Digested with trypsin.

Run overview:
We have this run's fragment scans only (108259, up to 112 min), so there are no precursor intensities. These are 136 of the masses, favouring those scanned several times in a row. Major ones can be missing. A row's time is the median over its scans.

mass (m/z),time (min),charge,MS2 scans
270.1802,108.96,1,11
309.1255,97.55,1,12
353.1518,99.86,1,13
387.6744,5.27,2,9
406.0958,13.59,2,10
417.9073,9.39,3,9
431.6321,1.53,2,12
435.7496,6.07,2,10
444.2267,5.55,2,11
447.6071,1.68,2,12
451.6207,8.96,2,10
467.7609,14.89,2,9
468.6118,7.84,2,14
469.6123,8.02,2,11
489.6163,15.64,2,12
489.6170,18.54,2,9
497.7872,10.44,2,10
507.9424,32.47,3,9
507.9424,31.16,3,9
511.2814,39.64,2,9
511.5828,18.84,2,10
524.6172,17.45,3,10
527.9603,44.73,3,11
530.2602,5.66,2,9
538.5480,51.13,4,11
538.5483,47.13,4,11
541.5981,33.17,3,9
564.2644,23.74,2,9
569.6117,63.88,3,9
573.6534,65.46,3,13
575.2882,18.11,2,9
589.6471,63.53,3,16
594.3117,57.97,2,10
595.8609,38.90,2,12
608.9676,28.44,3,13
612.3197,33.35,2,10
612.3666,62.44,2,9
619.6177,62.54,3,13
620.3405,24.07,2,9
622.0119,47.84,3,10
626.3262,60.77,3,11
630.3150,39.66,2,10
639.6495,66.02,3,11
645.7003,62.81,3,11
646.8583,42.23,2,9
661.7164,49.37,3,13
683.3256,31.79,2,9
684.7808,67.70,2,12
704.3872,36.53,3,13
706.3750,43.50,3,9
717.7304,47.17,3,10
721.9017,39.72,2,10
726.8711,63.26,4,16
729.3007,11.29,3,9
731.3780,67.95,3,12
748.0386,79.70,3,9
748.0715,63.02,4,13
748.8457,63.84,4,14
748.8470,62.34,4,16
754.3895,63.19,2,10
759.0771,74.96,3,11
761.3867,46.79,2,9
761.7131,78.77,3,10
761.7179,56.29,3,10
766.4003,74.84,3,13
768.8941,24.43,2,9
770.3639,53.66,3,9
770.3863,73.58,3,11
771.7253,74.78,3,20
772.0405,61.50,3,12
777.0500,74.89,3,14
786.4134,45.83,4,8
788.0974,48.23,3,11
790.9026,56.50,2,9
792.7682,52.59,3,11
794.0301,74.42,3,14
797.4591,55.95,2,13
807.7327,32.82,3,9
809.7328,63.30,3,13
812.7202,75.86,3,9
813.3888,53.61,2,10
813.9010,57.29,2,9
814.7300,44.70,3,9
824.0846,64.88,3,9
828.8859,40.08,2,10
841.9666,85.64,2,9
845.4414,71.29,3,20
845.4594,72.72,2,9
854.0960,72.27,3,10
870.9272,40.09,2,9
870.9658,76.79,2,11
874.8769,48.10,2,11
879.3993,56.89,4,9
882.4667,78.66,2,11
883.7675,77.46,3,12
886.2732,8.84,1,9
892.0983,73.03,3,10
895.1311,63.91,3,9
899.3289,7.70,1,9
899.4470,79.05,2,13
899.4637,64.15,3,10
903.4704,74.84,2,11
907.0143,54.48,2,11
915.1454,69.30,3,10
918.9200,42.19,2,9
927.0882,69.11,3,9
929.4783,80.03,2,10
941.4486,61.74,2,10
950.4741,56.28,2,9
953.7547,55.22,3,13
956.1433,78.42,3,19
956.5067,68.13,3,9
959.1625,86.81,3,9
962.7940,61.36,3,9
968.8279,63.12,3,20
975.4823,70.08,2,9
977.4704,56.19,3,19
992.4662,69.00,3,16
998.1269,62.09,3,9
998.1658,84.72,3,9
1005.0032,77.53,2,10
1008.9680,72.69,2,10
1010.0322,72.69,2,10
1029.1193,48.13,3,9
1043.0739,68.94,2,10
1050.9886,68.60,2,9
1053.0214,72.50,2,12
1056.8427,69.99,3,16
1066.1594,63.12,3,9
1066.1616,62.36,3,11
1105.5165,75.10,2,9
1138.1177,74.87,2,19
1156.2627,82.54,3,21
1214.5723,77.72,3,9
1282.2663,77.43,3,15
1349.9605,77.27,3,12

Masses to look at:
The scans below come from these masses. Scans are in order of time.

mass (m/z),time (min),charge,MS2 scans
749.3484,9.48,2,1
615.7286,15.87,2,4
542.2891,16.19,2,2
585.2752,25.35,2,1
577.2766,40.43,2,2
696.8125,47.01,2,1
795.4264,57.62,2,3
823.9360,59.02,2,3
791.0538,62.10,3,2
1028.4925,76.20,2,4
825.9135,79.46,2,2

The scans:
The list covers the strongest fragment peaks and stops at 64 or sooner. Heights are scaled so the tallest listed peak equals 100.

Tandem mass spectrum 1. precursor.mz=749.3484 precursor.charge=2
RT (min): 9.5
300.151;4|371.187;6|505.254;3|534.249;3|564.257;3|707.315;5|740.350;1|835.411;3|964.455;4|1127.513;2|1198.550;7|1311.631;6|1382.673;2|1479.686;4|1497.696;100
Ions assigned:
| m/z | ion |
|---|---|
| 300.151 | b3 |
| 371.187 | b4 |
| 505.254 | y5 |
| 534.249 | b5 |
| 564.257 | y10++ |
| 707.315 | y7 |
| 740.350 | precursor-H2O++ |
| 835.411 | y8 |
| 964.455 | y9 |
| 1127.513 | y10 |
| 1198.550 | y11 |
| 1311.631 | y12 |
| 1382.673 | y13 |
| 1497.696 | precursor |
Possible sequences:
#1 DALAYEKSDSEAAK (0.99)

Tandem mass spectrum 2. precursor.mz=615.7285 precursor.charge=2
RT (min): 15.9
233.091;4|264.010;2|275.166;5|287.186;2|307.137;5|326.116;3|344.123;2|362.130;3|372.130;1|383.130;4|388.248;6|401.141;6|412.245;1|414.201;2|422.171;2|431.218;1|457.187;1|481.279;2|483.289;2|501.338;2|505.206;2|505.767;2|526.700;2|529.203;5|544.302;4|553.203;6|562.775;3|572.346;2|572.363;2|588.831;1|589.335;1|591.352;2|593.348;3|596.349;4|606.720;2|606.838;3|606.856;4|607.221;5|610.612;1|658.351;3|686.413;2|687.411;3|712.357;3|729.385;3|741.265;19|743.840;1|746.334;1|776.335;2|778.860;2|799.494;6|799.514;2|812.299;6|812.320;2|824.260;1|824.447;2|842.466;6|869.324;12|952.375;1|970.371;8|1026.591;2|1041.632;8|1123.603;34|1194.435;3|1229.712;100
Ions assigned:
| m/z | ion |
|---|---|
| 233.091 | a2 |
| 307.137 | y2 |
| 344.123 | b3-H2O |
| 362.130 | y6-H2O++ |
| 401.141 | b4-H2O |
| 422.171 | y3 |
| 529.203 | b6-H2O |
| 553.203 | y4 |
| 606.720 | precursor-H2O++ |
| 607.221 | precursor-NH3++ |
| 741.265 | y6 |
| 812.320 | y7 |
| 869.324 | y8 |
| 952.375 | y9-H2O |
| 970.371 | y9 |
Possible sequences:
#1 EMTGAGMMDC(cam)K (0.99)
Likely interfering peptide: STNKINAIIAGK, 2+, precursor 615.36. Ions: b4 431.218, y5 501.338, b5 544.302, y7 686.413, b7 729.385, y8 799.494, b8 842.466, b10 1026.591, y10 1041.632

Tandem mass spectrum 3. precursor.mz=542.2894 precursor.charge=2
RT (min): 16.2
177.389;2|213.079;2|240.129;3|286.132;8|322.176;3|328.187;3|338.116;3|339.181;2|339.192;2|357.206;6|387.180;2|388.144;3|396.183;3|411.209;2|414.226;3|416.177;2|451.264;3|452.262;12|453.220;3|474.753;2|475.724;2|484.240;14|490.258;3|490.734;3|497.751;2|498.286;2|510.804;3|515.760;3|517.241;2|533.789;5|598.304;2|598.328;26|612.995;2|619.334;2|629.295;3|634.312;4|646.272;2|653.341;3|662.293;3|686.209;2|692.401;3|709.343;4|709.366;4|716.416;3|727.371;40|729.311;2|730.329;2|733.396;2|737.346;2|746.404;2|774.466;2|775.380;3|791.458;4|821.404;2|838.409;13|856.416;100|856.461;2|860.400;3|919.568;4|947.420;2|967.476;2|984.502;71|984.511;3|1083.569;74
Ions assigned:
| m/z | ion |
|---|---|
| 451.264 | y3 |
| 484.240 | y7-NH3++ |
| 598.328 | y4 |
| 709.366 | y5-H2O |
| 727.371 | y5 |
| 746.404 | b6 |
| 838.409 | y6-H2O |
| 856.416 | y6 |
| 967.476 | y7-NH3 |
| 984.511 | y7 |
Possible sequences:
#1 VKEEFLYR (0.99)

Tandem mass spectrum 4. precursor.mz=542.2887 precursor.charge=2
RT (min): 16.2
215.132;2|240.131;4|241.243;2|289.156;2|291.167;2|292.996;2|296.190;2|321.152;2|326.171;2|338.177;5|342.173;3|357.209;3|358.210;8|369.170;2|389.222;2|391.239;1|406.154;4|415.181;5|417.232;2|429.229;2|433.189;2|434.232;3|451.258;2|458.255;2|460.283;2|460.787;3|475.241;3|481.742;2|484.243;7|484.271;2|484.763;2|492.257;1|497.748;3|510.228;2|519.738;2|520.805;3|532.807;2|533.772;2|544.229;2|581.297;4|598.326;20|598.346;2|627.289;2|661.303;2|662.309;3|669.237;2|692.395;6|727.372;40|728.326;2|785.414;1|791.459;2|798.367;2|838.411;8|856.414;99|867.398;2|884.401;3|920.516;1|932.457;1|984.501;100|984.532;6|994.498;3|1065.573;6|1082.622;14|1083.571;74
The same precursor as scan 3 and at about the same time. The peaks in common include scan 3's y3, y4, y5, y6 and y7.
Ions assigned:
| m/z | ion |
|---|---|
| 321.152 | y2-NH3 |
| 338.177 | y2 |
| 357.209 | b3 |
| 406.154 | internal EEF |
| 434.232 | y3-NH3 |
| 451.258 | y3 |
| 484.243 | y7-NH3++ |
| 533.772 | precursor-NH3++ |
| 581.297 | y4-NH3 |
| 598.326 | y4 |
| 727.372 | y5 |
| 838.411 | y6-H2O |
| 856.414 | y6 |
| 984.501 | y7 |
| 1083.571 | precursor |
Possible sequences:
#1 VKEEFLYR (0.99)

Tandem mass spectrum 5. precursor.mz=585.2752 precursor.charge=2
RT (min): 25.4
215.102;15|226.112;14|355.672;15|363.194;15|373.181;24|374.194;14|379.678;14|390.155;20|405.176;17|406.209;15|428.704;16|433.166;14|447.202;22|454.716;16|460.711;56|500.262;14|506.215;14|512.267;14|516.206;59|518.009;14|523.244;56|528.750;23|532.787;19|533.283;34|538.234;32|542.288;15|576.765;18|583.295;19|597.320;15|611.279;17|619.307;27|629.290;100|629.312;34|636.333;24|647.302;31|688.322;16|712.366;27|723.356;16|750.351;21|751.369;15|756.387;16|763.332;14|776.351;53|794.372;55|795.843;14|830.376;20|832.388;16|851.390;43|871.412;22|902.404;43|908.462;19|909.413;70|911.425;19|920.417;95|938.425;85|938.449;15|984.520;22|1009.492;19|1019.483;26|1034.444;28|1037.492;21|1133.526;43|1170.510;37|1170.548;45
Ions assigned:
| m/z | ion |
|---|---|
| 215.102 | y2-NH3 |
| 405.176 | b3 |
| 460.711 | b8-H2O++ |
| 506.215 | y5-NH3 |
| 516.206 | b4-H2O |
| 523.244 | y5 |
| 576.765 | precursor-NH3++ |
| 619.307 | y6-NH3 |
| 629.290 | b5-H2O |
| 636.333 | y6 |
| 647.302 | b5 |
| 776.351 | b6-H2O |
| 794.372 | b6 |
| 851.390 | b7 |
| 920.417 | b8-H2O |
| 938.425 | b8 |
| 1009.492 | a9 |
| 1019.483 | b9-H2O |
| 1037.492 | b9 |
Possible sequences:
#1 EKM(ox)ELFGSVN (0.99)

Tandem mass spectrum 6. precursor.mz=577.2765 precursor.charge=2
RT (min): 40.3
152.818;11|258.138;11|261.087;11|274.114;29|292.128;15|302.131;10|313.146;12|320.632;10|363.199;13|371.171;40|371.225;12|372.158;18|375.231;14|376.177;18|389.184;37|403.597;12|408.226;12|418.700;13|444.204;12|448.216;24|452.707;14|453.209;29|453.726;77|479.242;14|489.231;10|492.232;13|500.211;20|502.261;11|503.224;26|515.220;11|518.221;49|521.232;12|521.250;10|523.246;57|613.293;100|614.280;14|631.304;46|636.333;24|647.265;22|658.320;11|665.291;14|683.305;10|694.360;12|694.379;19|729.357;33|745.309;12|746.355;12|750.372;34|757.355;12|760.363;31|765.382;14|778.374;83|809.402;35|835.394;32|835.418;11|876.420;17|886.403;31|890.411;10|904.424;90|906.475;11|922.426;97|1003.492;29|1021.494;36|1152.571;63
Compared with scan 5, this peptide measures about 16.00 Da lighter. Shared peaks include that scan's y5 and y6. Shifted by that mass: scan 5's b3 to 389.184, b5 to 631.304, b6 to 778.374, b7 to 835.394, b8 to 922.426.
Ions assigned:
| m/z | ion |
|---|---|
| 258.138 | b2 |
| 261.087 | internal ME |
| 274.114 | internal FGS-H2O |
| 292.128 | internal FGS |
| 302.131 | y3-NH3 |
| 371.171 | b3-H2O |
| 372.158 | b3-NH3 |
| 376.177 | y4 |
| 389.184 | b3 |
| 452.707 | b8-H2O++ |
| 453.209 | b8-NH3++ |
| 500.211 | b4-H2O |
| 502.261 | internal KMEL |
| 518.221 | b4 |
| 523.246 | y5 |
| 613.293 | b5-H2O |
| 614.280 | b5-NH3 |
| 631.304 | b5 |
| 636.333 | y6 |
| 760.363 | b6-H2O |
| 765.382 | y7 |
| 778.374 | b6 |
| 835.394 | b7 |
| 904.424 | b8-H2O |
| 922.426 | b8 |
| 1003.492 | b9-H2O |
| 1021.494 | b9 |
Possible sequences:
#1 EKMELFGSVN (0.99)

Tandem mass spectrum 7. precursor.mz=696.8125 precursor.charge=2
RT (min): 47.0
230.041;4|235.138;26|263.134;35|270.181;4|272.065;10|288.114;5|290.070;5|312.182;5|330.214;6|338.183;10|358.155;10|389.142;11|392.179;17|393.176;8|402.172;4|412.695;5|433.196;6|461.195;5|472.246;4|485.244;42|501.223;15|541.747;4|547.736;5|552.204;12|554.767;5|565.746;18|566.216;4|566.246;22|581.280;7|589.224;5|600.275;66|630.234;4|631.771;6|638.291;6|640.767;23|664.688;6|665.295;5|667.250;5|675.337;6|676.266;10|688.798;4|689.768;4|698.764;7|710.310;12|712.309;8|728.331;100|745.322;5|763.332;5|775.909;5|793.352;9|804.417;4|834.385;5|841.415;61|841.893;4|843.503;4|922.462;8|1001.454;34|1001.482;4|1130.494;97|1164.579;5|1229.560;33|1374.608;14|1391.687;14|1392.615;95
Ions assigned:
| m/z | ion |
|---|---|
| 235.138 | a2 |
| 263.134 | b2 |
| 338.183 | y2 |
| 392.179 | b3 |
| 412.695 | y6-NH3++ |
| 485.244 | y3 |
| 501.223 | y7++ |
| 552.204 | b4 |
| 565.746 | y8++ |
| 566.246 | y8++ M+1 |
| 600.275 | y4 |
| 665.295 | b5 |
| 710.310 | y5-H2O |
| 728.331 | y5 |
| 793.352 | b6 |
| 841.415 | y6 |
| 1001.454 | y7 |
| 1130.494 | y8 |
| 1229.560 | y9 |
| 1392.615 | precursor |
Possible sequences:
#1 YVEC(cam)LQDFYR (0.99)

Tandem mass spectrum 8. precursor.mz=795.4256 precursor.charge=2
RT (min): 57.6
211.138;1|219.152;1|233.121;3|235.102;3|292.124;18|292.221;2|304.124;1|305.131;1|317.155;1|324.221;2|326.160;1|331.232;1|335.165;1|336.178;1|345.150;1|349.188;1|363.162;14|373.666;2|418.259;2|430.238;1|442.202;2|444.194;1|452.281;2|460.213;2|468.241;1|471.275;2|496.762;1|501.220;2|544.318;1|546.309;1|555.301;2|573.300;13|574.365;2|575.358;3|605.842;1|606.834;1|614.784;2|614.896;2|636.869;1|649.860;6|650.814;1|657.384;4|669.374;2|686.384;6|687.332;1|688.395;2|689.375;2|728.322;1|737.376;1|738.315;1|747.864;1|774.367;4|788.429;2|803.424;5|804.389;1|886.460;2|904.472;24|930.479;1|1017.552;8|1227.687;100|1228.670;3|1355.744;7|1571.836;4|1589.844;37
Ions assigned:
| m/z | ion |
|---|---|
| 235.102 | b2 |
| 292.124 | b3 |
| 331.232 | y3 |
| 345.150 | b4-H2O |
| 363.162 | b4 |
| 418.259 | y4 |
| 442.202 | b5-H2O |
| 460.213 | b5 |
| 555.301 | b6-H2O |
| 573.300 | b6 |
| 574.365 | y6 |
| 605.842 | y12-NH3++ |
| 649.860 | y13++ |
| 669.374 | y14-H2O++ |
| 686.384 | b7 |
| 689.375 | y7 |
| 803.424 | y8 |
| 886.460 | y9-H2O |
| 904.472 | y9 |
| 1017.552 | y10 |
| 1227.687 | y12 |
| 1355.744 | y14 |
| 1589.844 | precursor |
Possible sequences:
#1 SFGAPLITNDGVSIAK (0.99)

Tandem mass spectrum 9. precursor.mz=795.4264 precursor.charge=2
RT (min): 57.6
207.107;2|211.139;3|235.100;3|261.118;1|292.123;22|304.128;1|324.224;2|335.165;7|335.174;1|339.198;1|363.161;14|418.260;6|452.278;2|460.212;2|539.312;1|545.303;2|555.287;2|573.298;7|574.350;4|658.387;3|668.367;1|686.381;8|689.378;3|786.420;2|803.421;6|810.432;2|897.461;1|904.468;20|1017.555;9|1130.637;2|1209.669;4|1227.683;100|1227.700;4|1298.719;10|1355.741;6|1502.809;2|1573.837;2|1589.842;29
The same precursor as scan 8 and at about the same time. The peaks in common include scan 8's b7, y4, y7, y8, y9, y10, y12 and y14.
Ions assigned:
| m/z | ion |
|---|---|
| 292.123 | b3 |
| 324.224 | internal PLI |
| 339.198 | internal GAPL |
| 363.161 | b4 |
| 418.260 | y4 |
| 460.212 | b5 |
| 539.312 | internal PLITN |
| 545.303 | a6 |
| 555.287 | b6-H2O |
| 573.298 | b6 |
| 574.350 | y6 |
| 658.387 | a7 |
| 668.367 | b7-H2O |
| 686.381 | b7 |
| 689.378 | y7 |
| 786.420 | precursor-H2O++ |
| 803.421 | y8 |
| 904.468 | y9 |
| 1017.555 | y10 |
| 1130.637 | y11 |
| 1209.669 | y12-H2O |
| 1227.700 | y12 |
| 1298.719 | y13 |
| 1355.741 | y14 |
| 1502.809 | y15 |
| 1589.842 | precursor |
Possible sequences:
#1 SFGAPLITNDGVSIAK (0.99)

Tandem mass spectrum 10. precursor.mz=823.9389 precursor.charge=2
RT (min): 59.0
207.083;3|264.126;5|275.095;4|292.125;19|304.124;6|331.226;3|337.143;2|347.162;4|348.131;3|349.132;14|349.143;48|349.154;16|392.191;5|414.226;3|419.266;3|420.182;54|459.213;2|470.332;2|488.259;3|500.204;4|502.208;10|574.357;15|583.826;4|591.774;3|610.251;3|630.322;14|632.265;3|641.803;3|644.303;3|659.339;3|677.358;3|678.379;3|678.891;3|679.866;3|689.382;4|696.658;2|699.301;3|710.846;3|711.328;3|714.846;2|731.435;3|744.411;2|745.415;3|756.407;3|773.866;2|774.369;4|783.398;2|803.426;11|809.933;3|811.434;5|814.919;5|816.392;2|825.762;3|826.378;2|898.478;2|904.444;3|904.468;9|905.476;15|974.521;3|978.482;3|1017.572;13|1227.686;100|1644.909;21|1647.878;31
Against scan 9, the neutral mass is about 57.03 Da heavier. Recurring here: scan 9's y6, y7, y8, y9, y10 and y12. Moved by the same mass: that scan's b3 to 349.154, b4 to 420.182, b6 to 630.322.
Ions assigned:
| m/z | ion |
|---|---|
| 292.125 | b2 |
| 349.154 | b3 |
| 392.191 | a4 |
| 420.182 | b4 |
| 574.357 | y6 |
| 630.322 | b6 |
| 678.379 | y14++ |
| 689.382 | y7 |
| 803.426 | y8 |
| 904.468 | y9 |
| 1017.572 | y10 |
| 1227.686 | y12 |
Possible sequences:
#1 (cam)-SFGAPLITNDGVSIAK (0.75)

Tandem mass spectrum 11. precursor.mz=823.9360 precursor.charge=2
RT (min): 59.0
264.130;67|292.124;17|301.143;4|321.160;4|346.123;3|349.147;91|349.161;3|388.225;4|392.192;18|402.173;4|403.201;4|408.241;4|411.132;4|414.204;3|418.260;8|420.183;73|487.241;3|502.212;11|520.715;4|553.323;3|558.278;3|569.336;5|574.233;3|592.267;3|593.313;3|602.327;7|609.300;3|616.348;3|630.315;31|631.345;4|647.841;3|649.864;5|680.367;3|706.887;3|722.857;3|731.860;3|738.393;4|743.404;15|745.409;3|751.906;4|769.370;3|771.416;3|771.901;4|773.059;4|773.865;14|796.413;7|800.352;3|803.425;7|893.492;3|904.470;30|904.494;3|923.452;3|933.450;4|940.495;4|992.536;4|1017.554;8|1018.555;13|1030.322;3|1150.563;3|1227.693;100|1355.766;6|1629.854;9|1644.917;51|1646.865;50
Relative to scan 9, this peptide measures about 57.02 Da heavier. The peaks in common include scan 9's y4, y8, y9, y10, y12 and y14. Moved by the same mass: that scan's b3 to 349.147, b4 to 420.183, b6 to 630.315, b7 to 743.404.
Ions assigned:
| m/z | ion |
|---|---|
| 264.130 | a2 |
| 292.124 | b2 |
| 321.160 | a3 |
| 349.147 | b3 |
| 392.192 | a4 |
| 402.173 | b4-H2O |
| 418.260 | y4 |
| 420.183 | b4 |
| 602.327 | a6 |
| 630.315 | b6 |
| 649.864 | y13++ |
| 743.404 | b7 |
| 751.906 | y15++ |
| 803.425 | y8 |
| 904.470 | y9 |
| 940.495 | b9-H2O |
| 1017.554 | y10 |
| 1227.693 | y12 |
| 1355.766 | y14 |
| 1646.865 | precursor |
Possible sequences:
#1 (cam)-SFGAPLITNDGVSIAK (0.90)

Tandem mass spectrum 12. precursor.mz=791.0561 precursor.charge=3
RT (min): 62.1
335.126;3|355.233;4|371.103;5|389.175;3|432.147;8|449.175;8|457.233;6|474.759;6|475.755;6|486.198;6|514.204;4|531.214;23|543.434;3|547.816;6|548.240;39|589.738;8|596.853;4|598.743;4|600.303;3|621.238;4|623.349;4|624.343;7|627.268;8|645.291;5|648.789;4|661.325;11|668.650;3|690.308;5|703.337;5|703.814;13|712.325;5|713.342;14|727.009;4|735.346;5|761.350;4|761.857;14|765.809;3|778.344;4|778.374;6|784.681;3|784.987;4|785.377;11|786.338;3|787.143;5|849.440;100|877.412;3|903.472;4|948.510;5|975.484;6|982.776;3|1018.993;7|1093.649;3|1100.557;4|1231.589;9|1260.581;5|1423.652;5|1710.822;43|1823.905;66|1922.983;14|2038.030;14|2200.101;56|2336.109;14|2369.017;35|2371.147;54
Ions assigned:
| m/z | ion |
|---|---|
| 355.233 | internal IQI |
| 432.147 | b4-NH3 |
| 449.175 | b4 |
| 474.759 | y8++ |
| 531.214 | b5-NH3 |
| 548.240 | b5 |
| 623.349 | y5 |
| 661.325 | b6 |
| 703.337 | internal PEPLEH |
| 735.346 | y12++ |
| 785.377 | precursor-NH3+++ |
| 849.440 | y7 |
| 948.510 | y8 |
| 1100.557 | y18++ |
| 1260.581 | b11 |
| 1423.652 | b12 |
| 1710.822 | y14 |
| 1823.905 | y15 |
| 1922.983 | y16 |
| 2200.101 | y18 |
| 2371.147 | precursor |
Possible sequences:
#1 GNYNVIQIDENYVPEPLEHK (0.90)

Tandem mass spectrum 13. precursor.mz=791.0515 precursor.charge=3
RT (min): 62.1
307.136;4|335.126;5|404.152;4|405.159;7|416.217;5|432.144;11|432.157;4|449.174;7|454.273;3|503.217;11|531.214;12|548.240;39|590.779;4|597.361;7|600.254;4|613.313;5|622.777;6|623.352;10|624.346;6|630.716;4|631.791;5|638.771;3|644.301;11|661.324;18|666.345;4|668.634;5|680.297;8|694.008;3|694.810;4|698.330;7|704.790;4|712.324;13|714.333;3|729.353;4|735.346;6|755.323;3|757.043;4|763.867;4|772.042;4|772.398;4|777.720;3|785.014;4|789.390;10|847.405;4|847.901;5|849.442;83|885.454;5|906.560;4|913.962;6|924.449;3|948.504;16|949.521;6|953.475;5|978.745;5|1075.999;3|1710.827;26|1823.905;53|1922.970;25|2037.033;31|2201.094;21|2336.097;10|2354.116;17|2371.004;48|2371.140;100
The same precursor as scan 12 and at about the same time. The peaks in common include that scan's b6, y5, y7, y8, y12++, y14, y15 and y16.
Ions assigned:
| m/z | ion |
|---|---|
| 307.136 | a3 |
| 416.217 | y7-H2O++ |
| 432.157 | b4-NH3 |
| 449.174 | b4 |
| 531.214 | b5-NH3 |
| 548.240 | b5 |
| 613.313 | y10++ |
| 623.352 | y5 |
| 644.301 | b6-NH3 |
| 661.324 | b6 |
| 735.346 | y12++ |
| 772.042 | y19+++ |
| 789.390 | b7 |
| 847.405 | y14-NH3++ |
| 847.901 | y14-NH3++ M+1 |
| 849.442 | y7 |
| 885.454 | b8-NH3 |
| 948.504 | y8 |
| 953.475 | y16-NH3++ |
| 1710.827 | y14 |
| 1823.905 | y15 |
| 1922.970 | y16 |
| 2037.033 | y17 |
| 2371.140 | precursor |
Possible sequences:
#1 GNYNVIQIDENYVPEPLEHK (0.99)

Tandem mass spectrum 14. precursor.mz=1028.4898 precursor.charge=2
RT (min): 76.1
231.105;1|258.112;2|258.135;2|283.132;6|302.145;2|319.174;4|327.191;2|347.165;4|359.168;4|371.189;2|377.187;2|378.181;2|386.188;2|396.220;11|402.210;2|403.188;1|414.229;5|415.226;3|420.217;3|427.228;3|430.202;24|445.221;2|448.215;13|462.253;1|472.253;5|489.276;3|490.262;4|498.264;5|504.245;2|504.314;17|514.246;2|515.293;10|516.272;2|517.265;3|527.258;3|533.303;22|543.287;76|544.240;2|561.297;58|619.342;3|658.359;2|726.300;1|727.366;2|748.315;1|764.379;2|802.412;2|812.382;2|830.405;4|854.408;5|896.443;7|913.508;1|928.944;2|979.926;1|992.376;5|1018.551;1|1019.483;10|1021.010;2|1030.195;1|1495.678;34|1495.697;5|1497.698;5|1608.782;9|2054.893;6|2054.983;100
Ions assigned:
| m/z | ion |
|---|---|
| 319.174 | a4 |
| 347.165 | b4 |
| 430.202 | b5-H2O |
| 448.215 | b5 |
| 504.314 | y4 |
| 533.303 | a6 |
| 543.287 | b6-H2O |
| 561.297 | b6 |
| 619.342 | y5 |
| 658.359 | b7 |
| 812.382 | b9-H2O |
| 830.405 | b9 |
| 896.443 | y7 |
| 928.944 | y16++ |
| 1019.483 | precursor-H2O++ |
| 1495.697 | y13 |
| 1608.782 | y14 |
Possible sequences:
#1 AGAFTIPGDGC(cam)INYDPIFK (0.99)

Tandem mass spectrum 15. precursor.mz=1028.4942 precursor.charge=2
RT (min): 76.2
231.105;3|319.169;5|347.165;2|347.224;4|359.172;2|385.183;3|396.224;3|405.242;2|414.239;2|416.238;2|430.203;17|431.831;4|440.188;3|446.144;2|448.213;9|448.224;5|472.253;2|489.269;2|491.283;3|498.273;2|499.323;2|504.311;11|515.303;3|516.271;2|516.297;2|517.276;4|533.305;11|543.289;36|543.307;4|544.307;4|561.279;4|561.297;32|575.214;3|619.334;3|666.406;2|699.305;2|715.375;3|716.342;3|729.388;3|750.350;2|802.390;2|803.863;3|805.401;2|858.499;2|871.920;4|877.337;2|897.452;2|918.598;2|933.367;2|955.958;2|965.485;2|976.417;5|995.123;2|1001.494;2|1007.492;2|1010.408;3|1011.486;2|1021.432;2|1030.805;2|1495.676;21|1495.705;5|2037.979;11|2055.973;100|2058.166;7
Same precursor as scan 14 and at about the same time. The peaks in common include that scan's b4, b5, b6, y4, y5 and y13.
Ions assigned:
| m/z | ion |
|---|---|
| 347.165 | b4 |
| 430.203 | b5-H2O |
| 448.224 | b5 |
| 504.311 | y4 |
| 533.305 | a6 |
| 543.289 | b6-H2O |
| 561.297 | b6 |
| 619.334 | y5 |
| 715.375 | b8 |
| 955.958 | y17-NH3++ |
| 1495.676 | y13 |
| 2055.973 | precursor |
Possible sequences:
#1 AGAFTIPGDGC(cam)INYDPIFK (0.90)

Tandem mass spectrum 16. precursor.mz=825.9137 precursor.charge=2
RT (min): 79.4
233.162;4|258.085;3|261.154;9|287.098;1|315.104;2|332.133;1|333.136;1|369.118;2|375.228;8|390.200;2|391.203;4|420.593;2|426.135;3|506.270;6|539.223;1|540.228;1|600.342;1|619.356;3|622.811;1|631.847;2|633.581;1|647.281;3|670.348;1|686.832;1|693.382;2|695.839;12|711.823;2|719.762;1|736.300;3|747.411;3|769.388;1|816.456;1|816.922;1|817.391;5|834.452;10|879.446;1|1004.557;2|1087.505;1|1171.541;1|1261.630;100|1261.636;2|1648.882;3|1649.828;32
Ions assigned:
| m/z | ion |
|---|---|
| 233.162 | a2 |
| 261.154 | b2 |
| 375.228 | y3 |
| 390.200 | b3 |
| 506.270 | y4 |
| 619.356 | y5 |
| 622.811 | y11-NH3++ |
| 647.281 | b5 |
| 686.832 | y12-H2O++ |
| 695.839 | y12++ |
| 747.411 | y6 |
| 769.388 | y13++ |
| 816.922 | precursor-H2O++ |
| 817.391 | b7 |
| 834.452 | y7 |
| 1004.557 | y9 |
| 1261.636 | y11 |
Possible sequences:
#1 LFEPC(cam)GLSQLMSLR (0.99)

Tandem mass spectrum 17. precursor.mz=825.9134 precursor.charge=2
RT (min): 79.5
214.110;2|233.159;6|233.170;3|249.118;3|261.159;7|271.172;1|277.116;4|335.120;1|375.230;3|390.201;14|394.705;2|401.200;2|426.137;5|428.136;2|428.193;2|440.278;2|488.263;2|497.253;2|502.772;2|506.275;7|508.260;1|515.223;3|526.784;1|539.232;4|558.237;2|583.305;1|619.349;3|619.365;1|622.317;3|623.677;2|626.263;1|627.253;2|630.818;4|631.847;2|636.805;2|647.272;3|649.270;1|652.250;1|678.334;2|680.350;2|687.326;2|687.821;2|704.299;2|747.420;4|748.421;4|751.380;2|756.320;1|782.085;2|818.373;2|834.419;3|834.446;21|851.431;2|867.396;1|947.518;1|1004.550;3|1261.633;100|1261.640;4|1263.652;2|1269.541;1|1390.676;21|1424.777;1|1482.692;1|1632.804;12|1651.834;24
The same precursor as scan 16 and at about the same time. Recurring here: scan 16's b3, y3, y4, y5, y6, y7, y9 and y11.
Ions assigned:
| m/z | ion |
|---|---|
| 261.159 | b2 |
| 271.172 | y2-NH3 |
| 375.230 | y3 |
| 390.201 | b3 |
| 428.193 | internal PC(cam)GL |
| 488.263 | y4-H2O |
| 502.772 | y9++ |
| 506.275 | y4 |
| 515.223 | internal PC(cam)GLS |
| 619.365 | y5 |
| 622.317 | y11-H2O++ |
| 687.326 | y12-NH3++ |
| 704.299 | b6 |
| 747.420 | y6 |
| 834.446 | y7 |
| 947.518 | y8 |
| 1004.550 | y9 |
| 1261.640 | y11 |
| 1390.676 | y12 |
Possible sequences:
#1 LFEPC(cam)GLSQLMSLR (0.99)

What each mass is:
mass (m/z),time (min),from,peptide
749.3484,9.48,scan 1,DALAYEKSDSEAAK
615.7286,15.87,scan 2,EMTGAGMMDC(cam)K
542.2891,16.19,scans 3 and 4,VKEEFLYR
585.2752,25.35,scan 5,EKM(ox)ELFGSVN
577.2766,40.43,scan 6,EKMELFGSVN
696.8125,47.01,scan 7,YVEC(cam)LQDFYR
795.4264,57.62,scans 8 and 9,SFGAPLITNDGVSIAK
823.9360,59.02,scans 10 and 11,(cam)-SFGAPLITNDGVSIAK
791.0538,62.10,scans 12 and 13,GNYNVIQIDENYVPEPLEHK
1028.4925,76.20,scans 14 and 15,AGAFTIPGDGC(cam)INYDPIFK
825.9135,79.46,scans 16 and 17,LFEPC(cam)GLSQLMSLR